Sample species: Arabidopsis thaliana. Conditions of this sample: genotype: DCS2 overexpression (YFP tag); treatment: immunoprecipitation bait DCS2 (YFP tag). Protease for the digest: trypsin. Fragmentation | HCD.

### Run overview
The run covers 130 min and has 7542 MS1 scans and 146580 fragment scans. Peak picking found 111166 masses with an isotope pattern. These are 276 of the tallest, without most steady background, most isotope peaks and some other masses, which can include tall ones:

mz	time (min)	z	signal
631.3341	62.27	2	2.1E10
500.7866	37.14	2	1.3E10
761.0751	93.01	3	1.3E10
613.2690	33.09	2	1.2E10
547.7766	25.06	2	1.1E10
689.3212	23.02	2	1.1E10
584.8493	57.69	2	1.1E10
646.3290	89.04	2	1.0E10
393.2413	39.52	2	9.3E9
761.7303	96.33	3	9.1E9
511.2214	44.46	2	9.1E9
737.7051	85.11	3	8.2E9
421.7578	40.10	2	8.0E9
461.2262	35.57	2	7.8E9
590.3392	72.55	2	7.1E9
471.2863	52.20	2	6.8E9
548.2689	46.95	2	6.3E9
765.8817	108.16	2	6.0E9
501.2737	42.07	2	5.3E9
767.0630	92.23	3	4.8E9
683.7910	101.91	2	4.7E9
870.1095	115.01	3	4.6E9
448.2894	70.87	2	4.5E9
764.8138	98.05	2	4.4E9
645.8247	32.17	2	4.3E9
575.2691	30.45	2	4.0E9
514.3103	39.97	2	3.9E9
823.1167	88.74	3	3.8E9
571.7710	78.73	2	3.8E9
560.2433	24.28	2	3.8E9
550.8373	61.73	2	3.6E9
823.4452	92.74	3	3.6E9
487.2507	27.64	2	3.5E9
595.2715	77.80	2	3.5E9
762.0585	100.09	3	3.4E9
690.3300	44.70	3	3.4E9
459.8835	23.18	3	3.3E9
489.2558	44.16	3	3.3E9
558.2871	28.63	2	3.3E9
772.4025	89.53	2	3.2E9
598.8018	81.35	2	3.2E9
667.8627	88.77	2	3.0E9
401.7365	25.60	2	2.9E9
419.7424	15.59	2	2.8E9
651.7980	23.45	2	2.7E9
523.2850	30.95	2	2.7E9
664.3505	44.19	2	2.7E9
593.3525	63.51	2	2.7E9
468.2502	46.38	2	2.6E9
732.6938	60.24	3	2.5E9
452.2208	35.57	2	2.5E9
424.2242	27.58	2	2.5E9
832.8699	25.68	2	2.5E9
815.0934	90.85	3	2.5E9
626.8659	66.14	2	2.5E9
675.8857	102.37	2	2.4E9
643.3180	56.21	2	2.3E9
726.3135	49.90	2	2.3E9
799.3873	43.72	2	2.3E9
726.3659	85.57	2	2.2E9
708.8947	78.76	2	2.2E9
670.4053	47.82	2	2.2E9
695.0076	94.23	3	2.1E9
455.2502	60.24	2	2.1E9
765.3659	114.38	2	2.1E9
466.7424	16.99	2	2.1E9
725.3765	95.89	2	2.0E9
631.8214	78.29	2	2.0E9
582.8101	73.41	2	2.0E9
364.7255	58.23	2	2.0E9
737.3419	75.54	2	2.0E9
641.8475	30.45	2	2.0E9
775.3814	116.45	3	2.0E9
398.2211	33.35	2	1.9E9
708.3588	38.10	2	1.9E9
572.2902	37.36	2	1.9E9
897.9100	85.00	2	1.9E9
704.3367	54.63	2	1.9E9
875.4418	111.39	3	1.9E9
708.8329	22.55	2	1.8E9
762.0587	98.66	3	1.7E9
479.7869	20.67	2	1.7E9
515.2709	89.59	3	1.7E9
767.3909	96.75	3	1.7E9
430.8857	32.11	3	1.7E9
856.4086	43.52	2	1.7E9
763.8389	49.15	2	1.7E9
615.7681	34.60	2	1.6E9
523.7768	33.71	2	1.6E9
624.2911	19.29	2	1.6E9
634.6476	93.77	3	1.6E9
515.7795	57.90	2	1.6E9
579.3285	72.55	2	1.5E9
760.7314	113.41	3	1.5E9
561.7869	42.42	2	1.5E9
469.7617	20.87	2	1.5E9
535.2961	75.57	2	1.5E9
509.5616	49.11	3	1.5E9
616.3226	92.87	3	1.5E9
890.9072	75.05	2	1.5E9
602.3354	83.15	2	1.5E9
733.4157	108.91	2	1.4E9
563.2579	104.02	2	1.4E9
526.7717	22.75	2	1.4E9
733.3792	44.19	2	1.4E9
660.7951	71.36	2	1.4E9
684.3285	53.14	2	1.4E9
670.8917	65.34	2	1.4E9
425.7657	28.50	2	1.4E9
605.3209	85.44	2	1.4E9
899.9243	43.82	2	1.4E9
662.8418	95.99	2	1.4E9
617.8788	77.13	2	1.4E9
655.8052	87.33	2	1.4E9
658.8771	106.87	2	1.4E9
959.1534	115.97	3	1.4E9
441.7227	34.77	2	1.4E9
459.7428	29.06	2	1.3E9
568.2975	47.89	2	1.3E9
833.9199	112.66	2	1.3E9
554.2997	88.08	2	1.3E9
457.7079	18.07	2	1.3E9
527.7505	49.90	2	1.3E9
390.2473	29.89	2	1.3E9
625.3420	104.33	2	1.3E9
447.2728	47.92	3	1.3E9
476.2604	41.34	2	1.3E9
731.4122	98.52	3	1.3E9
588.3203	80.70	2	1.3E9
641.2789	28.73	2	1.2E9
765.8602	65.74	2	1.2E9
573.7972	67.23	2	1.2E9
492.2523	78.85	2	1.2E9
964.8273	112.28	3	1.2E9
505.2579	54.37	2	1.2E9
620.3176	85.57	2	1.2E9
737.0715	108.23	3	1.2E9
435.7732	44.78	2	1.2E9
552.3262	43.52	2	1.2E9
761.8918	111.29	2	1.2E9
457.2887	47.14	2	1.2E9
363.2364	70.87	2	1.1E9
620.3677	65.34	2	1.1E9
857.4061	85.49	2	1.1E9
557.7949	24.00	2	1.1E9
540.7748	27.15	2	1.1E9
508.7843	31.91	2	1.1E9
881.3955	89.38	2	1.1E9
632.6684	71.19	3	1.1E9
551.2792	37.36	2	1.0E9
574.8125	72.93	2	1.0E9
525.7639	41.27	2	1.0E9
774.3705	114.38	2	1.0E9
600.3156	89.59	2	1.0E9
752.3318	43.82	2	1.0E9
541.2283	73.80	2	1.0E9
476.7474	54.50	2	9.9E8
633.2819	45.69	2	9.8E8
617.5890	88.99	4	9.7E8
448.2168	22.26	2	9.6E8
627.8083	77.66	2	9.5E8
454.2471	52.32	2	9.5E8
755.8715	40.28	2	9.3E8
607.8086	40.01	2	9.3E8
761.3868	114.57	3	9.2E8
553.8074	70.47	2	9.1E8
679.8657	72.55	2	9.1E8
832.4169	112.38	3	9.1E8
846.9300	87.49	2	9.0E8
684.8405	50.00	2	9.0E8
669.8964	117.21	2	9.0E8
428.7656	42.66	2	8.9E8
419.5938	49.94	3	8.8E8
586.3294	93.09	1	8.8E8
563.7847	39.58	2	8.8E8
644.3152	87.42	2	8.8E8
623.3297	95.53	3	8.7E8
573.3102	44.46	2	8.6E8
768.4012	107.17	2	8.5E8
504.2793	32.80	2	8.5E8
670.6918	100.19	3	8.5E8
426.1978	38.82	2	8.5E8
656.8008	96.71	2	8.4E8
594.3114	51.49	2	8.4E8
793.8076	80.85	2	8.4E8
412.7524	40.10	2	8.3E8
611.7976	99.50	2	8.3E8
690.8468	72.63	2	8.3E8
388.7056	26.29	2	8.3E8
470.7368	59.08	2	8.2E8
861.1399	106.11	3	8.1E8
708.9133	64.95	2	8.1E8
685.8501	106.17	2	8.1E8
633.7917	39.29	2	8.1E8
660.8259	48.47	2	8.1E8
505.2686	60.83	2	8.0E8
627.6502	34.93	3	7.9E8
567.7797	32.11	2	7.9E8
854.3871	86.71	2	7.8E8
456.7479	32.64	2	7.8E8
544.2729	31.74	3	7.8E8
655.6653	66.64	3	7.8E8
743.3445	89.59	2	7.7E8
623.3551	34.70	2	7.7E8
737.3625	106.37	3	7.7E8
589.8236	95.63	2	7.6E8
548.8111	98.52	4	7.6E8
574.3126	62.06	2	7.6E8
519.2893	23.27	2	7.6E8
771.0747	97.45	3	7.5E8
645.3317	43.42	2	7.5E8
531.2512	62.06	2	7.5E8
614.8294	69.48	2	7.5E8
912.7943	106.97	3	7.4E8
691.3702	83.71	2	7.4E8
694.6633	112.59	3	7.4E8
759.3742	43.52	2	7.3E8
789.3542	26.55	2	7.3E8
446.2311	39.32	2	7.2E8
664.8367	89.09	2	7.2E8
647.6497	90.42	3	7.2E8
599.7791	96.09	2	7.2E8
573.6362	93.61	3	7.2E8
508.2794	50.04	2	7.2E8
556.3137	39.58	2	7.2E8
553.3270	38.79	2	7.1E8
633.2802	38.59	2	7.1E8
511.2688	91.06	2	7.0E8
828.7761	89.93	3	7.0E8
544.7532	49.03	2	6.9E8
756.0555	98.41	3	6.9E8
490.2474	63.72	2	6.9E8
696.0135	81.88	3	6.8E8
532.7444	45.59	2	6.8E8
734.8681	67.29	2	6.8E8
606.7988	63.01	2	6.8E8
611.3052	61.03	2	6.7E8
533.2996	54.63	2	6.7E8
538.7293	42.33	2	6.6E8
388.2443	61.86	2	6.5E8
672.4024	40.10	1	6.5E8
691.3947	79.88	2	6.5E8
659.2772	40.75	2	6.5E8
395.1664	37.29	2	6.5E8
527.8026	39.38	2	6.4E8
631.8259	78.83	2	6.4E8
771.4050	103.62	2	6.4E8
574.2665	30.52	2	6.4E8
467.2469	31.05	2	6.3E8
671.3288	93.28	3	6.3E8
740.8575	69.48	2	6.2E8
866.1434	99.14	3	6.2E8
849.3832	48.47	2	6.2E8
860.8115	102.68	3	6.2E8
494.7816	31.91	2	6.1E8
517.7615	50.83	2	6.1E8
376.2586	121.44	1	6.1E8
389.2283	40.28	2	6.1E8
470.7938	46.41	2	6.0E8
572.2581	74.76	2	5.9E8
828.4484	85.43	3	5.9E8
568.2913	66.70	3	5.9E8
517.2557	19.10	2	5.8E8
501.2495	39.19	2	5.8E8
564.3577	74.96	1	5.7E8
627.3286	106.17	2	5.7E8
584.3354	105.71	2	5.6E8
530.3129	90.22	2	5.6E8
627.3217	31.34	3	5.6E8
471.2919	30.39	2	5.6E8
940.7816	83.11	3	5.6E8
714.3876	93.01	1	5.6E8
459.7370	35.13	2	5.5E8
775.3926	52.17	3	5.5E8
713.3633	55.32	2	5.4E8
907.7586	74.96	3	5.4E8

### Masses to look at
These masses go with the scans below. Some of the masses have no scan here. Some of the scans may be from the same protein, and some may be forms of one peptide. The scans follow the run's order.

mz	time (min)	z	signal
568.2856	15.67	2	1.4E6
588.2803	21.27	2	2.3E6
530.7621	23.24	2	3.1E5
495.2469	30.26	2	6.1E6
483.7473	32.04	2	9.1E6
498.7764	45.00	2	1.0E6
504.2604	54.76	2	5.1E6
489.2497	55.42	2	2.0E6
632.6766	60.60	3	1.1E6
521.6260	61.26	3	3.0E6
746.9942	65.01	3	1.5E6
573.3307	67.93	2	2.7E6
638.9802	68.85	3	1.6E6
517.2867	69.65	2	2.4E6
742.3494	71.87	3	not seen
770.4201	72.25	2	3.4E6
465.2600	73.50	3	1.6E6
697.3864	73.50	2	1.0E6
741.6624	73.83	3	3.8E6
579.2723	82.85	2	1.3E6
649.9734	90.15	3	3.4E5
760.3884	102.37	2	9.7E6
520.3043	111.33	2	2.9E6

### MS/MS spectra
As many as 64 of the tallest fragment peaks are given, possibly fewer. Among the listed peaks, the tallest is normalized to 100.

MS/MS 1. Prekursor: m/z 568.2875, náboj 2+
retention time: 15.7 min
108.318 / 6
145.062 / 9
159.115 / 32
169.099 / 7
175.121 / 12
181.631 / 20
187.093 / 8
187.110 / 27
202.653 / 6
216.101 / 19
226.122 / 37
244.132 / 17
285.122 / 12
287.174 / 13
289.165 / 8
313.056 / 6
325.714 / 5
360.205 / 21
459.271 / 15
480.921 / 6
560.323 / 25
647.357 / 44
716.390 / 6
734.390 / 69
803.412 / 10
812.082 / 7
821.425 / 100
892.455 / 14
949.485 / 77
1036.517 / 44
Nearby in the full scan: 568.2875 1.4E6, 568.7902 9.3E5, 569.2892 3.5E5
Matched peaks:
145.06: internal SG
159.12: a2
169.10: b2-H2O
175.12: y1
187.11: b2
216.10: internal SGA
226.12: b3-H2O
244.13: b3
289.17: y2
360.21: y3
459.27: y4
560.32: y5
647.36: y6
734.39: y7
803.41: y8-H2O
821.43: y8
892.46: y9
949.49: y10
1036.52: y11
Potential peptides:
- VSGASSSTVANR [very strong, 99%]
Protein: Expressed protein (At2g30930, O80858)

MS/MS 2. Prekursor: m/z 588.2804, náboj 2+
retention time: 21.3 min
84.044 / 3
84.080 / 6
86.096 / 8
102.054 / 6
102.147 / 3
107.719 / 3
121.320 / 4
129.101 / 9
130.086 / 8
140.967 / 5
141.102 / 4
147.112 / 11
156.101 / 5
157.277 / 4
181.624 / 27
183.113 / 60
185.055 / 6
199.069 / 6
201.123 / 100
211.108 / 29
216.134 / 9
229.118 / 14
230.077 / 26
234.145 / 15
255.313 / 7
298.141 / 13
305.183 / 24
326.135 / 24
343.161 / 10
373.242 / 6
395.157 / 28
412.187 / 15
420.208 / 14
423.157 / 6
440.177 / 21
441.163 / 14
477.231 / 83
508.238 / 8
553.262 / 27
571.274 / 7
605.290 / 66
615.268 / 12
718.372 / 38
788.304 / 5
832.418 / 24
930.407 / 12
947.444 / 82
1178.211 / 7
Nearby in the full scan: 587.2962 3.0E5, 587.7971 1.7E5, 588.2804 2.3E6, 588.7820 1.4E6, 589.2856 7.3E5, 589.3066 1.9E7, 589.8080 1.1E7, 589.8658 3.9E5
Matched peaks:
84.04: imm E-H2O
84.08: imm K-NH3
86.10: imm L/I
102.05: a1
129.10: y1-H2O
130.09: y1-NH3
147.11: y1
201.12: a2
211.11: b2-H2O
216.13: y2-H2O
229.12: b2
230.08: internal DN
234.15: y2
305.18: y3
326.14: b3-H2O
343.16: internal DNL
420.21: y4
440.18: b4-H2O
441.16: b4-NH3
477.23: y5
553.26: b5-H2O
571.27: b5
605.29: y6
718.37: y7
832.42: y8
930.41: y9-NH3
947.44: y9
Potential peptides:
- EVDNLQGDASK [very strong, 99%]
Protein: GDP-mannose 4,6 dehydratase 2 (MUR1, P93031)

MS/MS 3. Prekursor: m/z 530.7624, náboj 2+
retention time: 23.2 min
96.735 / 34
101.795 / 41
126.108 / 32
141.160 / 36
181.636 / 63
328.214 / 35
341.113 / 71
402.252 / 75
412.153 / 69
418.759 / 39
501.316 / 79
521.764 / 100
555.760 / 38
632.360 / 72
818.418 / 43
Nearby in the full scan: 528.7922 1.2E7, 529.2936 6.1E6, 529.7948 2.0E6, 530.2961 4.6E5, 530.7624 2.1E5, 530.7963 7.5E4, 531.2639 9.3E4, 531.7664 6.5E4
Matched peaks:
341.11: b3-NH3
402.25: y3
412.15: b4-NH3
501.32: y4
521.76: parent-H2O^2
632.36: y5
818.42: y7
Potential peptides:
- QNDAMVVQR [very strong, 99%]
Protein: ABC transporter D family member 1 (ABCD1, Q94FB9)

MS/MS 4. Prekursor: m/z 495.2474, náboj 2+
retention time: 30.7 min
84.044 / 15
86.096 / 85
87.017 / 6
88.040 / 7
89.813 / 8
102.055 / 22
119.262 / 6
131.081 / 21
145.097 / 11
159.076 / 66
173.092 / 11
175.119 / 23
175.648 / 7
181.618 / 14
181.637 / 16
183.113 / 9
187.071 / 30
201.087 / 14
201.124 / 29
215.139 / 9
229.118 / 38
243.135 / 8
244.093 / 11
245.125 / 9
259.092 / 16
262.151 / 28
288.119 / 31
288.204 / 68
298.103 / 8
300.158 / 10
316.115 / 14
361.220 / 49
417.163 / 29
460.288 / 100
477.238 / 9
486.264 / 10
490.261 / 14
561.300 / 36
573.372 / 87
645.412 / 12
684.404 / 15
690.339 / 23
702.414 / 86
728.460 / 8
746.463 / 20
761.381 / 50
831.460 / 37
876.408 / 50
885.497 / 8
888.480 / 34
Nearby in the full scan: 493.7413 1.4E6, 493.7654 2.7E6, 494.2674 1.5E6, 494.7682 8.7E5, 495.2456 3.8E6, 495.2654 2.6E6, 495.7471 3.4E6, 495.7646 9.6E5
Matched peaks:
84.04: imm E-H2O
86.10: imm L/I
88.04: imm D
102.06: imm E
175.12: y1
201.12: a2
229.12: b2
288.20: y2
298.10: internal DAE-H2O
300.16: b3
316.12: internal DAE
490.26: y4
561.30: y5
690.34: y6
761.38: y7
876.41: y8
Potential peptides:
- IDAEASDLR [very strong, 99%]
Protein: At5g13560 (At5g13560, Q8GY46)
Likely co-fragmented peptide: TGEEIVVSR (2+), giving b2 159.08, y2 262.15, b3 288.12, y3 361.22, b4 417.16, y4 460.29, y5 573.37, y6 702.41, y7 831.46, y8 888.48

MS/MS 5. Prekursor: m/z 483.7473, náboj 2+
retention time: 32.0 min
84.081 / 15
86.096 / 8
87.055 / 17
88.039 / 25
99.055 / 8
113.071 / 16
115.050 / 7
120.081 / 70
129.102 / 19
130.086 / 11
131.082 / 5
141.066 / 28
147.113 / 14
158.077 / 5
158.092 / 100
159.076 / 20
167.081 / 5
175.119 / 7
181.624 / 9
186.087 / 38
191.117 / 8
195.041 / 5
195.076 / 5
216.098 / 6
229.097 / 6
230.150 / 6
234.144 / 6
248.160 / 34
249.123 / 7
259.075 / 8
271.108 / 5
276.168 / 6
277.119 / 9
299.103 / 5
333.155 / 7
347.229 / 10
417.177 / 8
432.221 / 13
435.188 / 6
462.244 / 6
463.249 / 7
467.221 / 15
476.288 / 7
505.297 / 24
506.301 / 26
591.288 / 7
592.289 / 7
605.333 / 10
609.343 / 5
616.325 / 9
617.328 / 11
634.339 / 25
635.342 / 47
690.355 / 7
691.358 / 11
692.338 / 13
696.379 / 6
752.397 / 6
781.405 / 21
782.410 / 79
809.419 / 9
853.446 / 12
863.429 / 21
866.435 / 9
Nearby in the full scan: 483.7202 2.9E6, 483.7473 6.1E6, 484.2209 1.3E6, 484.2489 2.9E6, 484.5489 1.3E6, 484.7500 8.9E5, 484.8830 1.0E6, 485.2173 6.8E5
Matched peaks:
84.08: imm K-NH3
87.06: a1
120.08: imm F
129.10: y1-H2O
130.09: y1-NH3
147.11: y1
158.09: a2
186.09: b2
230.15: y2-H2O
248.16: y2
333.16: b3
347.23: y3
435.19: internal AFES
505.30: y5
616.33: y6-H2O
634.34: y6
781.41: y7
Potential peptides:
- NAFESAVTK [very strong, 99%]
Protein: Protein KINESIN LIGHT CHAIN-RELATED 1 (KLCR1, O81629)

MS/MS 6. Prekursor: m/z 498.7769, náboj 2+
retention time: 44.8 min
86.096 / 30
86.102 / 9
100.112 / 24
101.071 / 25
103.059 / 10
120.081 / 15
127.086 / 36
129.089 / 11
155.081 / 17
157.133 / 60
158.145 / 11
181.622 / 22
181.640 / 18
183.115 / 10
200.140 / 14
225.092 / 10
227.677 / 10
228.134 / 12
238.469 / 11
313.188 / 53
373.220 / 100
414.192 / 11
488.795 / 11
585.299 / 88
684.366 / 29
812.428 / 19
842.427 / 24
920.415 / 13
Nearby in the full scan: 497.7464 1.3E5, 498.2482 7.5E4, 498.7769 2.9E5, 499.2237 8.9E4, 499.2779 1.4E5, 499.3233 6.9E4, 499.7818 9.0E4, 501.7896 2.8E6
Matched peaks:
86.10: imm L/I
101.07: imm Q
157.13: a2
200.14: internal QV-CO
228.13: internal QV
313.19: b3
373.22: y3
585.30: y5
684.37: y6
812.43: y7
Potential peptides:
- AIQVPDPTR [very strong, 98%]
Protein: Protein KINESIN LIGHT CHAIN-RELATED 1 (KLCR1, O81629)

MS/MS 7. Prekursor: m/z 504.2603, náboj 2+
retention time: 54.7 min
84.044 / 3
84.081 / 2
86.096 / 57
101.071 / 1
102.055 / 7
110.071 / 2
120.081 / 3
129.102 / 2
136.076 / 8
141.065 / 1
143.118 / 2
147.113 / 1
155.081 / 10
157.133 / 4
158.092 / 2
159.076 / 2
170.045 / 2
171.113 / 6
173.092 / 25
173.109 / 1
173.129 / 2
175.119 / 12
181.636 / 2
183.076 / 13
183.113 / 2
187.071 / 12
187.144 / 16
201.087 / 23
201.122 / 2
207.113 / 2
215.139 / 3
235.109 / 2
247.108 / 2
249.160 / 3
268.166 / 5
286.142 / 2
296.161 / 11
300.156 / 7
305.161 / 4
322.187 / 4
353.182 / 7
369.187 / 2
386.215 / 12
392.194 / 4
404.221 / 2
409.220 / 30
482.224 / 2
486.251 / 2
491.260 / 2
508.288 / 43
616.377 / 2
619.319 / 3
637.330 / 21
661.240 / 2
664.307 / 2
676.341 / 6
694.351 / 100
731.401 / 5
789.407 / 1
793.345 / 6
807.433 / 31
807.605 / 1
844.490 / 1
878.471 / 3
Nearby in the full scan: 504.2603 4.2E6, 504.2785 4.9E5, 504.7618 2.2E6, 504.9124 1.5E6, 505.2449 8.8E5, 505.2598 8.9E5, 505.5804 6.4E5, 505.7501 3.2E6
Matched peaks:
84.04: imm E-H2O
86.10: imm L/I
102.06: a1
120.08: imm F
143.12: internal LG-CO
158.09: y1-NH3
159.08: internal GE-CO
171.11: internal LG
173.09: a2
175.12: y1
183.08: b2-H2O
187.07: internal GE
201.09: b2
207.11: internal SF-CO
235.11: internal SF
286.14: internal GEV
296.16: b3-H2O
300.16: internal LGE
305.16: y2-NH3
322.19: y2
353.18: b4-H2O
392.19: y3-NH3
404.22: y7^2
409.22: y3
482.22: b5-H2O
491.26: y4-NH3
508.29: y4
619.32: y5-H2O
637.33: y5
676.34: y6-H2O
694.35: y6
807.43: y7
878.47: y8
Potential peptides:
- EALGEVSFR [very strong, 99%]
Protein: Fe-S cluster assembly factor HCF101, chloroplastic (HCF101, Q6STH5)

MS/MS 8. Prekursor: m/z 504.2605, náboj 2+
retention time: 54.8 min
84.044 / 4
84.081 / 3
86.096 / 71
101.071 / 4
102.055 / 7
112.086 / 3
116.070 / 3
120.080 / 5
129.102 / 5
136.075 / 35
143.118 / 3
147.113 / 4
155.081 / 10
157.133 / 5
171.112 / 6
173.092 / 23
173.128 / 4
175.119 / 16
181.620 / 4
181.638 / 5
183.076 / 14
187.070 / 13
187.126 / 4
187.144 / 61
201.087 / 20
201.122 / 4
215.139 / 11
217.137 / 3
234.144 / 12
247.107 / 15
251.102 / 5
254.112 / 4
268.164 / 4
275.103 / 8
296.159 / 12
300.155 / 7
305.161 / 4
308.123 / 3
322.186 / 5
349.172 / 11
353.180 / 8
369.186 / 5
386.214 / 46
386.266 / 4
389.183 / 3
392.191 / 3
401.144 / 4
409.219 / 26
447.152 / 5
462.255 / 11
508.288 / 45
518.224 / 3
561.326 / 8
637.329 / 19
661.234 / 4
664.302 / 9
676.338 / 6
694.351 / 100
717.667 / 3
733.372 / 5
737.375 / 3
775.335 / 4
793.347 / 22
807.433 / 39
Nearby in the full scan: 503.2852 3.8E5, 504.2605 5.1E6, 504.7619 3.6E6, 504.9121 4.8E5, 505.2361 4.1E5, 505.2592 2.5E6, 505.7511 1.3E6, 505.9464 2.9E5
The same precursor as scan 7 and at about the same time. Shared peaks include that scan's b2, y1, y2, y3, y4, y5, y6 and y7.
Matched peaks:
84.04: imm E-H2O
86.10: imm L/I
102.06: a1
112.09: imm R-NH3
120.08: imm F
143.12: internal LG-CO
171.11: internal LG
173.09: a2
175.12: y1
183.08: b2-H2O
187.07: internal GE
201.09: b2
296.16: b3-H2O
300.16: internal LGE
305.16: y2-NH3
322.19: y2
353.18: b4-H2O
392.19: y3-NH3
409.22: y3
508.29: y4
637.33: y5
676.34: y6-H2O
694.35: y6
807.43: y7
Potential peptides:
- EALGEVSFR [very strong, 99%]
Protein: Fe-S cluster assembly factor HCF101, chloroplastic (HCF101, Q6STH5)

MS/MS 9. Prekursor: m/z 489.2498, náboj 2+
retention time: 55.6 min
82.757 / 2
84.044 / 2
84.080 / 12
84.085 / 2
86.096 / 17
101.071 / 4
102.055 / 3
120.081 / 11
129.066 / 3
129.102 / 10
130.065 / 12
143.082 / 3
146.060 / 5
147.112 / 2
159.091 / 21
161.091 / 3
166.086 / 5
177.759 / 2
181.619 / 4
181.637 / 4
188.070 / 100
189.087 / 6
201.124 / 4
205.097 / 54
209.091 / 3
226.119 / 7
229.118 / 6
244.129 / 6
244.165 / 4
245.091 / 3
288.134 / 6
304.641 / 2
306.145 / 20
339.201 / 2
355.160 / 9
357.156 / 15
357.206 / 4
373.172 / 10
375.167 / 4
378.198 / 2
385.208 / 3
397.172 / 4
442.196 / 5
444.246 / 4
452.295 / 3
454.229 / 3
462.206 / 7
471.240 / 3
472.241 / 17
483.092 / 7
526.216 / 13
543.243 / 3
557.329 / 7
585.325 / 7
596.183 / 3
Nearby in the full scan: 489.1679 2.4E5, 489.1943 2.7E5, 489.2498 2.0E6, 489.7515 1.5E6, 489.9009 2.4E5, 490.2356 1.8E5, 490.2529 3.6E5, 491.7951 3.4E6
Matched peaks:
84.04: imm E-H2O
84.08: imm K-NH3
86.10: imm L/I
102.06: imm E
159.09: imm W
205.10: y1
226.12: b2-H2O
244.13: b2
288.13: y2-H2O
306.15: y2
355.16: b3-H2O
373.17: b3
375.17: y3-H2O
378.20: b7-H2O^2
444.25: a4
454.23: b4-H2O
472.24: b4
557.33: a5
585.33: b5
Potential peptides:
- DKEVISTW [very strong, 99%]
Protein: Pyruvate kinase (At3g52990, Q94KE3)

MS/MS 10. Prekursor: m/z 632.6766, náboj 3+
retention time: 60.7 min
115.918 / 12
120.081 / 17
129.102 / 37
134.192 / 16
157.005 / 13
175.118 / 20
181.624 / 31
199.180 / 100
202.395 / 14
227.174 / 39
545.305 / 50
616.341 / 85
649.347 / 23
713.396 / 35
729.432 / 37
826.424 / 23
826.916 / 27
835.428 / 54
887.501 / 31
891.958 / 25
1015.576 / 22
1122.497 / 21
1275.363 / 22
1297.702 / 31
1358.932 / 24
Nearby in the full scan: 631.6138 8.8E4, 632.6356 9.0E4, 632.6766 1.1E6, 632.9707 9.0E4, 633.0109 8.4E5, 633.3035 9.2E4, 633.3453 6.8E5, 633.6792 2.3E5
Matched peaks:
175.12: y1
199.18: a2
227.17: b2
545.31: y5
616.34: y6
649.35: y13^2
713.40: y14^2
729.43: y7
826.42: y16-H2O^2
826.92: y16-NH3^2
835.43: y16^2
887.50: y9
891.96: y17^2
1297.70: y13
Potential peptides:
- LLEDKPGQQSAIAGLEAR [very strong, 99%]
Protein: Protein KINESIN LIGHT CHAIN-RELATED 1 (KLCR1, O81629)

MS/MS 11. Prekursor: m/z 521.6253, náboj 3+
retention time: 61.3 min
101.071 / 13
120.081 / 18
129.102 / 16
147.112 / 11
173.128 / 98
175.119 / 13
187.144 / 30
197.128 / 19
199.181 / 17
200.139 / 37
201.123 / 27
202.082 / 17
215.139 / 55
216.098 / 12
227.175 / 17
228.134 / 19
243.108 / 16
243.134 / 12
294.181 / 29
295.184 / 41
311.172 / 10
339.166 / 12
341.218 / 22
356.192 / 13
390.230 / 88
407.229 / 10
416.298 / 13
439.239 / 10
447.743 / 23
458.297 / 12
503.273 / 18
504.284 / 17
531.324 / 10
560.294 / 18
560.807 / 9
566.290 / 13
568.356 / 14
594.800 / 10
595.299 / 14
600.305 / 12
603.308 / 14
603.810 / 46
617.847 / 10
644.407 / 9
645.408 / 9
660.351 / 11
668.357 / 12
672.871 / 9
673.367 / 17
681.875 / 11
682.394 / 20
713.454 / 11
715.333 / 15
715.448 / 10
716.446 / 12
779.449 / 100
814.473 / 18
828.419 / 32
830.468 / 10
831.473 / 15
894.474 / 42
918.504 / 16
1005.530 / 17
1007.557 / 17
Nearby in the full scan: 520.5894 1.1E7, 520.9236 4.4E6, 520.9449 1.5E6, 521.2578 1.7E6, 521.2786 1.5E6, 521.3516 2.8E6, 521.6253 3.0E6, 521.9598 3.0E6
Matched peaks:
101.07: imm Q
129.10: y1-H2O
147.11: y1
173.13: a2
199.18: internal LI-CO
200.14: internal NL-CO
201.12: b2
227.18: internal LI
228.13: internal NL
243.11: internal QN
311.17: b3-H2O
341.22: y3
356.19: internal LQN
390.23: y7^2
439.24: internal PNAR
447.74: y8^2
504.28: y9^2
568.36: y5
603.31: b11-NH3^2
617.85: y11^2
660.35: b12^2
672.87: y12-H2O^2
673.37: y12-NH3^2
681.88: y12^2
682.39: y6
779.45: y7
894.47: y8
1007.56: y9
Potential peptides:
- SLQNLIDPNARPPK [very strong, 99%]
Protein: Protein KINESIN LIGHT CHAIN-RELATED 1 (KLCR1, O81629)

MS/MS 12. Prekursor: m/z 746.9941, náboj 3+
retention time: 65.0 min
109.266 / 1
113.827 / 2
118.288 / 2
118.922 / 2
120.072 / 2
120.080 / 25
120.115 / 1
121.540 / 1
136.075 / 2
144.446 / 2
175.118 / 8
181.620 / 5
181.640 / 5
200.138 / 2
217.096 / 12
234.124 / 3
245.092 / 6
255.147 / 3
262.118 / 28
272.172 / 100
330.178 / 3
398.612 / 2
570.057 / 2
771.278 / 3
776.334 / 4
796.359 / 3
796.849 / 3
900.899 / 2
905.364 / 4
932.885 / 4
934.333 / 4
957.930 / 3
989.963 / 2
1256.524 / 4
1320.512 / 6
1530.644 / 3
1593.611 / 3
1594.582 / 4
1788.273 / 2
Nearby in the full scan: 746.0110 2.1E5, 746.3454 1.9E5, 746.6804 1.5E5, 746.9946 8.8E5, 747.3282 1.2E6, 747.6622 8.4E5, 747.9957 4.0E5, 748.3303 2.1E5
Matched peaks:
120.08: imm F
136.08: imm Y
175.12: y1
234.12: a2
245.09: b2-NH3
255.15: y2-NH3
262.12: b2
272.17: y2
776.33: y7
796.36: y14^2
905.36: y8
932.89: y17^2
1256.52: y11-CH4SO
1320.51: y11
Potential peptides:
- FNIDSAGTIDYHEGNM[Oxidation]ADPR [strong, 90%]
Protein: ADP-ribosyl cyclase/cyclic ADP-ribose hydrolase (B7U881)

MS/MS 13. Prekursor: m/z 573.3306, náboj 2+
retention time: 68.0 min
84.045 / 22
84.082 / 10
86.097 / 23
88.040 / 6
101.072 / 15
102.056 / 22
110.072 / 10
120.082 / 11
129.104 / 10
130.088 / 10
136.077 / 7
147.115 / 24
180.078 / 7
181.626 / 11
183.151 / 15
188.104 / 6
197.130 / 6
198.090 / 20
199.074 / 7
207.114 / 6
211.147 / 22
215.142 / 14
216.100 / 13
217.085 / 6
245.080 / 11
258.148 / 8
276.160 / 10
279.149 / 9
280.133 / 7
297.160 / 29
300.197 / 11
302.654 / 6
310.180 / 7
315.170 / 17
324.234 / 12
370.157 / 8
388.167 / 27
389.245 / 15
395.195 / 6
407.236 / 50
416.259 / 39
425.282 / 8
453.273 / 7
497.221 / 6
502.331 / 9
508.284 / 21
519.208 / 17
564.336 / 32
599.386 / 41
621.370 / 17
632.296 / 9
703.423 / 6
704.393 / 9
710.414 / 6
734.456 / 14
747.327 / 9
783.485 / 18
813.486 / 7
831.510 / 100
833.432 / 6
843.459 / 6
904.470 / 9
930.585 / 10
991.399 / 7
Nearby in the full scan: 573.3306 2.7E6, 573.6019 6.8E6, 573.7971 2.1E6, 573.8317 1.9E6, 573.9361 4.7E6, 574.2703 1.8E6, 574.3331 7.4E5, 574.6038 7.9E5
Matched peaks:
84.05: imm Q-NH3
84.08: imm K-NH3
86.10: imm L/I
101.07: a1
129.10: y1-H2O
130.09: y1-NH3
136.08: imm Y
147.12: y1
183.15: internal PL-CO
188.10: a2
197.13: internal VP
198.09: b2-H2O
199.07: b2-NH3
211.15: internal PL
215.14: internal LT
216.10: b2
297.16: b3-H2O
310.18: y2
315.17: b3
324.23: internal PLL
395.20: b4-NH3
407.24: y3
416.26: y7^2
425.28: internal PLLT
508.28: y4
564.34: parent-H2O^2
621.37: y5
734.46: y6
831.51: y7
930.59: y8
Potential peptides:
- QSVPLLTPYK [very strong, 99%]
Protein: 12-oxophytodienoate reductase 1 (OPR1, Q8LAH7) (or a close relative)

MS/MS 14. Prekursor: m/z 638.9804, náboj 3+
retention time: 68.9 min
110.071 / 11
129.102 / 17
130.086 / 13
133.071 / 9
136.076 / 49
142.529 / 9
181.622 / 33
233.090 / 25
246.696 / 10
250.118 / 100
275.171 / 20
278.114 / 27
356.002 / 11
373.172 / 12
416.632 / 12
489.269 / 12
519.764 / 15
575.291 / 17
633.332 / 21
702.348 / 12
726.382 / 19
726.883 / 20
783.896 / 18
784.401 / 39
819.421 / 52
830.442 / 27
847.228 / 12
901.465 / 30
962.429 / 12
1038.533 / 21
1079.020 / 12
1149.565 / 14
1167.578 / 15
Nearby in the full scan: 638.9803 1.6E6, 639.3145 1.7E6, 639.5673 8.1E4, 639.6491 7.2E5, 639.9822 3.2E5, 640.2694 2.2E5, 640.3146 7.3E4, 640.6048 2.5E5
Matched peaks:
110.07: imm H
129.10: y1-H2O
130.09: y1-NH3
136.08: imm Y
250.12: a2
275.17: y3
278.11: b2
373.17: internal ADSV
519.76: y11^2
575.29: y12-NH3^2
633.33: y13^2
726.38: y15^2
726.88: y15^2 iso1
783.90: y16^2
819.42: y17^2
830.44: y9
901.47: y10
1038.53: y11
1149.57: y12-NH3
Potential peptides:
- NYADSVVQHAGQAVAEGAK [strong, 90%]
Protein: At5g13560 (At5g13560, Q8GY46)

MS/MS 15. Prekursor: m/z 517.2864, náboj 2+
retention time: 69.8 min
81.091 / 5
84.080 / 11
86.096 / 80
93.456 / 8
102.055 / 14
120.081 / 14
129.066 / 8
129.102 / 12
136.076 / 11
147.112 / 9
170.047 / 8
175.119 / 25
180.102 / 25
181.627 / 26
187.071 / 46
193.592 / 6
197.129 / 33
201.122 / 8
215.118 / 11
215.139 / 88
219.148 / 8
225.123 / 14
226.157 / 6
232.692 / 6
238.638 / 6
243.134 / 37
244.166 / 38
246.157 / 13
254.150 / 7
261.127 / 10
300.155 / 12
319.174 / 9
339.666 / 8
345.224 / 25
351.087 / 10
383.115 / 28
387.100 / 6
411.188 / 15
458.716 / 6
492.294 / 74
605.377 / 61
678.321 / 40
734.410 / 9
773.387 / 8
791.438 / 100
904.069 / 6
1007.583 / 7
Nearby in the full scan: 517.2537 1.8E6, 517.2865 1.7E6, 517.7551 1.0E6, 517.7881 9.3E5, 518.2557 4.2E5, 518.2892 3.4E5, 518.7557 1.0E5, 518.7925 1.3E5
Matched peaks:
86.10: imm L/I
102.06: a1
120.08: imm F
175.12: y1
187.07: internal GE
215.14: a2
225.12: b2-H2O
243.13: b2
246.16: y2
300.16: b3
345.22: y3
411.19: b4-H2O
492.29: y4
605.38: y5
791.44: y7
Potential peptides:
- EIGEIFVAR [very strong, 99%]
Protein: Probable NAD(P)H dehydrogenase subunit CRR3, chloroplastic (CRR3, Q9ZVE7)

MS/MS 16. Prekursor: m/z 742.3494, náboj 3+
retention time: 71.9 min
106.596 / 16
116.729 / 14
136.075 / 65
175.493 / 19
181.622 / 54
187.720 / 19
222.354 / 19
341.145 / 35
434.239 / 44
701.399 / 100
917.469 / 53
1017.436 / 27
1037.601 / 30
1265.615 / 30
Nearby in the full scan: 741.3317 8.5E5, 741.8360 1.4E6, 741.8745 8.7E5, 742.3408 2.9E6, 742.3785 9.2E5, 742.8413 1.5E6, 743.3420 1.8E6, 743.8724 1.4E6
Matched peaks:
136.08: imm Y
341.15: b4-H2O
434.24: y3
701.40: y6
917.47: y8
1017.44: b11
1265.62: y11
Potential peptides:
- EATGVSDTAQGYQDTPGIWTK [strong, 90%]
Protein: 12-oxophytodienoate reductase 1 (OPR1, Q8LAH7)

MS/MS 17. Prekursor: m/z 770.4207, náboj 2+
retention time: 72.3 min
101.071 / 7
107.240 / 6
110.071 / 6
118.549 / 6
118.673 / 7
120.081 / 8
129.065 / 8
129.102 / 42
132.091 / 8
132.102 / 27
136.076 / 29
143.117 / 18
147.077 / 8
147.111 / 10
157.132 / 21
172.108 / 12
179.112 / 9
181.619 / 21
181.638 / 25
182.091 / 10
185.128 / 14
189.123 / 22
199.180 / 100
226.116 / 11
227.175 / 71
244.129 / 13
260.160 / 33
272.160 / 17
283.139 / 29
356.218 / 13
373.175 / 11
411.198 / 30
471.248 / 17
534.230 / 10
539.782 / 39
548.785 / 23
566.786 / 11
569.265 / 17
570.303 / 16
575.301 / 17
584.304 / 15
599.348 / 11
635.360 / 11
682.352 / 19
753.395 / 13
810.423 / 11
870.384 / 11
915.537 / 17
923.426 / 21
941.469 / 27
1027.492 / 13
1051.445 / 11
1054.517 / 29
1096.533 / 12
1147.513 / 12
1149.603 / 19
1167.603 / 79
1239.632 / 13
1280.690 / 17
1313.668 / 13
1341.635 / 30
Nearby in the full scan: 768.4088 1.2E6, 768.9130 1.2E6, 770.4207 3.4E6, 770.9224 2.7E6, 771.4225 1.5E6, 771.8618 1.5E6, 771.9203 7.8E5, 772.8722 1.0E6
Compared with scan 10, the neutral mass is about 356.18 Da lighter. Recurring here: that scan's b2. Shifted by that mass: scan 10's y5 to 189.12 (y2 here), y6 to 260.16 (y3 here).
Matched peaks:
101.07: imm Q
129.07: internal AG
132.10: y1
157.13: internal AI-CO
185.13: internal AI
189.12: y2
199.18: a2
227.18: b2
244.13: internal DK
260.16: y3
272.16: internal SAI
283.14: internal PGQ
356.22: b3
373.18: internal EDK
411.20: internal PGQQ
471.25: b4
539.78: b10-H2O^2
548.79: b10^2
569.27: internal PGQQSA
575.30: b11-H2O^2
584.30: b11^2
1167.60: b11
1280.69: b12
1313.67: y13
Potential peptides:
- LLEDKPGQQSAIAGL [very strong, 99%]
Protein: Protein KINESIN LIGHT CHAIN-RELATED 1 (KLCR1, O81629)

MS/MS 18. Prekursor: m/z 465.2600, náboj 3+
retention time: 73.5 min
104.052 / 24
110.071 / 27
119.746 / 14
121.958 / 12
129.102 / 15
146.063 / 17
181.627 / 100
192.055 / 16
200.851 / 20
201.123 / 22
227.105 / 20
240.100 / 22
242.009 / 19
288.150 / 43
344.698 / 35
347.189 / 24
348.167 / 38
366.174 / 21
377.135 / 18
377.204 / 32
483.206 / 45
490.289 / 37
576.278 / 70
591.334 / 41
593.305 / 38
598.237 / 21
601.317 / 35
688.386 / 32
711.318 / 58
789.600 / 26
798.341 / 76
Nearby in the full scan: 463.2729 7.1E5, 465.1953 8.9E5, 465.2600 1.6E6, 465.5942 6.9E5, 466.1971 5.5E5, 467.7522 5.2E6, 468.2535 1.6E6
Matched peaks:
110.07: imm H
129.10: y1-H2O
288.15: b5-H2O^2
344.70: y6^2
347.19: b3-H2O
348.17: b3-NH3
377.20: y3
490.29: y4
576.28: b5-NH3
591.33: y5
593.31: b5
688.39: y6
Potential peptides:
- QVHIDLPTLTEK [strong, 90%]
Protein: Pyruvate kinase (At3g52990, Q94KE3)

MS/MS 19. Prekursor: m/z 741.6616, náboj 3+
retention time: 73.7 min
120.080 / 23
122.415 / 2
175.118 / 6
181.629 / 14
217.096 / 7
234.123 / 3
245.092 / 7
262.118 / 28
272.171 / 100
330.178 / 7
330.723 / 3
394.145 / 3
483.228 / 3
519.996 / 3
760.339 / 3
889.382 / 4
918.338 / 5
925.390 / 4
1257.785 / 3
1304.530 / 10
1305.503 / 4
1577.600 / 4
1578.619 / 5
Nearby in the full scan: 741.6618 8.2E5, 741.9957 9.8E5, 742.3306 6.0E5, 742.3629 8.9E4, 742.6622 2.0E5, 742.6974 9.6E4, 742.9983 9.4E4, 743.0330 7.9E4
Relative to scan 12, the neutral mass is about 16.00 Da lighter. Recurring here: scan 12's b2, y1 and y2. Shifted by that mass: scan 12's y7 to 760.34, y8 to 889.38, y11 to 1304.53.
Matched peaks:
120.08: imm F
175.12: y1
234.12: a2
245.09: b2-NH3
262.12: b2
272.17: y2
760.34: y7
889.38: y8
1304.53: y11
Potential peptides:
- FNIDSAGTIDYHEGNMADPR [strong, 90%]
Protein: ADP-ribosyl cyclase/cyclic ADP-ribose hydrolase (B7U881)

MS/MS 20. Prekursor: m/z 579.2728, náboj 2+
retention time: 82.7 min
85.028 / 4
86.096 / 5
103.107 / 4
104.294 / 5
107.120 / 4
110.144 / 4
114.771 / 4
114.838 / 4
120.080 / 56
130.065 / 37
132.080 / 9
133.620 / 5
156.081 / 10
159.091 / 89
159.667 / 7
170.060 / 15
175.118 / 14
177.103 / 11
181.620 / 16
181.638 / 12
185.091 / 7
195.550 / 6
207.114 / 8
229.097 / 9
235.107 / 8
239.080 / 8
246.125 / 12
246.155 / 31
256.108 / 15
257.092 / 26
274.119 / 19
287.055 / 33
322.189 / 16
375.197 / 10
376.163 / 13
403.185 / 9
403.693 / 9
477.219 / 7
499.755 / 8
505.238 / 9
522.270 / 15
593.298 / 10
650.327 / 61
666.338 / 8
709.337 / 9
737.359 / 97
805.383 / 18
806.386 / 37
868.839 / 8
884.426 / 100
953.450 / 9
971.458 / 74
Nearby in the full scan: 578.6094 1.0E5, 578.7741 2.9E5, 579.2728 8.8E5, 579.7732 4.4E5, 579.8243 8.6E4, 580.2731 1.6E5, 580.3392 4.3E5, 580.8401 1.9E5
Matched peaks:
120.08: imm F
159.09: imm W
175.12: y1
207.11: internal SF-CO
235.11: internal SF
246.13: a2
246.16: y2
256.11: b2-H2O
274.12: b2
375.20: y3
477.22: y9-H2O^2
505.24: y4-NH3
522.27: y4
593.30: y5
650.33: y6
737.36: y7
884.43: y8
953.45: y9-H2O
971.46: y9
Potential peptides:
- WSFSGAFEAR [very strong, 99%]
Protein: Pyruvate kinase (At3g52990, Q94KE3)

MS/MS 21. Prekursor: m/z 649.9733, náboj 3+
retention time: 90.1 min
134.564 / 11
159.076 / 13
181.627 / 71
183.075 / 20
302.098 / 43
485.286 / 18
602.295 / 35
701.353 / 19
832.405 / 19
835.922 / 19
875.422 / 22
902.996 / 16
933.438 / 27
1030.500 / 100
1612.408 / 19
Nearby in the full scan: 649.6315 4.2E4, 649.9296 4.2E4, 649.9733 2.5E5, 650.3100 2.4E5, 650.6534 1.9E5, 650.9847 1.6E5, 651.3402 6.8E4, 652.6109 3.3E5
Matched peaks:
159.08: a2
302.10: b3
602.30: y5
701.35: y6
832.41: y7
933.44: y8
1030.50: y9
Potential peptides:
- DADVYGPSLPTMVNPESR [strong, 90%]
Protein: Fe-S cluster assembly factor HCF101, chloroplastic (HCF101, Q6STH5)

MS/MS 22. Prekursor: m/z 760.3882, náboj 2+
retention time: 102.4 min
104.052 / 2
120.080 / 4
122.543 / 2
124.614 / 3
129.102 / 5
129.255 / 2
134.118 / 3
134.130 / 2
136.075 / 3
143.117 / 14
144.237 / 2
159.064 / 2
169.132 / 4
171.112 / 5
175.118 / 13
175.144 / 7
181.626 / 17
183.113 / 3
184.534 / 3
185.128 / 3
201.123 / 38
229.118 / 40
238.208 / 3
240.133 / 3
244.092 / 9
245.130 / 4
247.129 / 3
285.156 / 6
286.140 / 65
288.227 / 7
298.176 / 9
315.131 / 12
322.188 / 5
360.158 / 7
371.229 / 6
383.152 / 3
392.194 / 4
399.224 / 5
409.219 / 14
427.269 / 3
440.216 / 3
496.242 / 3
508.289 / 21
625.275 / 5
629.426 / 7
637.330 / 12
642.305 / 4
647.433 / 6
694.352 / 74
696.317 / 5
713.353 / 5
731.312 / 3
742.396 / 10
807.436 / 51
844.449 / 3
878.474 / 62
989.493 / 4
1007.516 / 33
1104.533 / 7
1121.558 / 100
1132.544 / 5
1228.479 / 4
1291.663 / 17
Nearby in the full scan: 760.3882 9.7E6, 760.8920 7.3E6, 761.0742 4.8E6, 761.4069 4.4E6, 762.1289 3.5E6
Compared with scan 8, this peptide measures about 512.26 Da heavier. Recurring here: that scan's y1, y2, y3, y4, y5, y6 and y7. Moved by the same mass: that scan's b2 to 713.35 (b7 here).
Matched peaks:
120.08: imm F
143.12: internal LG-CO
171.11: internal LG
175.12: y1
185.13: internal AL
201.12: a2
229.12: b2
244.09: internal NE
285.16: internal GIN
286.14: b3
315.13: internal NEA
322.19: y2
371.23: a4
392.19: y3-NH3
399.22: b4
409.22: y3
496.24: b5-NH3
508.29: y4
637.33: y5
642.31: b6
694.35: y6
696.32: b7-NH3
713.35: b7
807.44: y7
878.47: y8
1007.52: y9
1104.53: y10-NH3
1121.56: y10
1291.66: y12
Potential peptides:
- DLGINEALGEVSFR [very strong, 99%]
Protein: Fe-S cluster assembly factor HCF101, chloroplastic (HCF101, Q6STH5)

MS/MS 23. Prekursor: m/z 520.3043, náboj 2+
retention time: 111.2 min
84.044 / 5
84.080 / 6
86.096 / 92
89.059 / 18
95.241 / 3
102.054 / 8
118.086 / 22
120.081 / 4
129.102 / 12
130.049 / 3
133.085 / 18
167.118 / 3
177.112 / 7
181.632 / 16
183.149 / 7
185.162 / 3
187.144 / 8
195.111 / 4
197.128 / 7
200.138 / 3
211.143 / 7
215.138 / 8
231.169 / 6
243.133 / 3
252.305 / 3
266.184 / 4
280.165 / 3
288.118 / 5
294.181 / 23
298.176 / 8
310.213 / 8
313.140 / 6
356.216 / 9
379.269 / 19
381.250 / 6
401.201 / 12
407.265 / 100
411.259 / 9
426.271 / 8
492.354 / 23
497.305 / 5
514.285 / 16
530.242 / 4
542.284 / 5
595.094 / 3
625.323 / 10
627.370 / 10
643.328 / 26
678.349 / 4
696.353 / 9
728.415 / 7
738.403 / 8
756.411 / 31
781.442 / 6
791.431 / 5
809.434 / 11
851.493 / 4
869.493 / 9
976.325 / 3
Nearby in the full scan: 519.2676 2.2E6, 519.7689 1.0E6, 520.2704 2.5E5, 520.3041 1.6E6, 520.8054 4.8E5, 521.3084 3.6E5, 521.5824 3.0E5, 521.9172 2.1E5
Matched peaks:
84.04: imm E-H2O
86.10: imm L/I
102.05: imm E
118.09: y1
231.17: y2
266.18: b3-H2O
381.25: internal IPGI
514.29: a5
542.28: b5
627.37: y6
738.40: y7-H2O
756.41: y7
781.44: a8
791.43: b8-H2O
809.43: b8
851.49: y8-H2O
869.49: y8
Potential peptides:
- LGIEEIPGIV [very strong, 99%]
Protein: 12-oxophytodienoate reductase 1 (OPR1, Q8LAH7)

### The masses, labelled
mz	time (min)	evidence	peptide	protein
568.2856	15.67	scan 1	VSGASSSTVANR	Expressed protein (O80858)
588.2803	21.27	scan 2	EVDNLQGDASK	MUR1
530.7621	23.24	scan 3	QNDAMVVQR	ABCD1
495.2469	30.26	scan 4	IDAEASDLR	At5g13560 (Q8GY46)
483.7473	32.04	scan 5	NAFESAVTK	KLCR1
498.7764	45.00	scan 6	AIQVPDPTR	KLCR1
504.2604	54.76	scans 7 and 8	EALGEVSFR	HCF101
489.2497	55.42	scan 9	DKEVISTW	Pyruvate kinase (Q94KE3)
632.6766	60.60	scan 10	LLEDKPGQQSAIAGLEAR	KLCR1
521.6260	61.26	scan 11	SLQNLIDPNARPPK	KLCR1
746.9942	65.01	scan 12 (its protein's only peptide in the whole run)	FNIDSAGTIDYHEGNM[Oxidation]ADPR	ADP-ribosyl cyclase/cyclic ADP-ribose hydrolase (B7U881) (rests on one peptide)
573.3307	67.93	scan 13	QSVPLLTPYK	OPR1 (or a close relative)
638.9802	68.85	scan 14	NYADSVVQHAGQAVAEGAK	At5g13560 (Q8GY46)
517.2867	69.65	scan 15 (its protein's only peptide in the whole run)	EIGEIFVAR	CRR3 (rests on one peptide)
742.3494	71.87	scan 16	EATGVSDTAQGYQDTPGIWTK	OPR1
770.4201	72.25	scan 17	LLEDKPGQQSAIAGL	KLCR1
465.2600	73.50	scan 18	QVHIDLPTLTEK	Pyruvate kinase (Q94KE3)
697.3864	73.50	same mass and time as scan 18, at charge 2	QVHIDLPTLTEK	Pyruvate kinase (Q94KE3)
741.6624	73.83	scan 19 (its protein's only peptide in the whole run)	FNIDSAGTIDYHEGNMADPR	ADP-ribosyl cyclase/cyclic ADP-ribose hydrolase (B7U881) (rests on one peptide)
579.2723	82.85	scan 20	WSFSGAFEAR	Pyruvate kinase (Q94KE3)
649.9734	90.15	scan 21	DADVYGPSLPTMVNPESR	HCF101
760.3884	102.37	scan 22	DLGINEALGEVSFR	HCF101
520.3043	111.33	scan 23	LGIEEIPGIV	OPR1

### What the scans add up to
- Scans 4 and 14: 2 peptides of At5g13560 (At5g13560, Q8GY46). These scans cover residues 26-44 and 228-236 of its 679 residues.
- Scans 5, 6, 10, 11 and 17: 5 peptides of Protein KINESIN LIGHT CHAIN-RELATED 1 (KLCR1, O81629). These scans cover residues 166-174, 421-438, 454-462 and 581-594 of its 609 residues.
- Scans 7, 8, 21 and 22: 3 peptides of Fe-S cluster assembly factor HCF101, chloroplastic (HCF101, Q6STH5). These scans cover residues 107-120 and 212-229 of its 532 residues.
- Scans 9, 18 and 20: 3 peptides of Pyruvate kinase (At3g52990, Q94KE3). These scans cover residues 196-215 and 450-459 of its 527 residues.
- Scans 13, 16 and 23: 3 peptides of 12-oxophytodienoate reductase 1 (OPR1, Q8LAH7). These scans cover residues 8-17, 63-83 and 153-162 of its 372 residues. 1 of the peptides could also come from a close relative.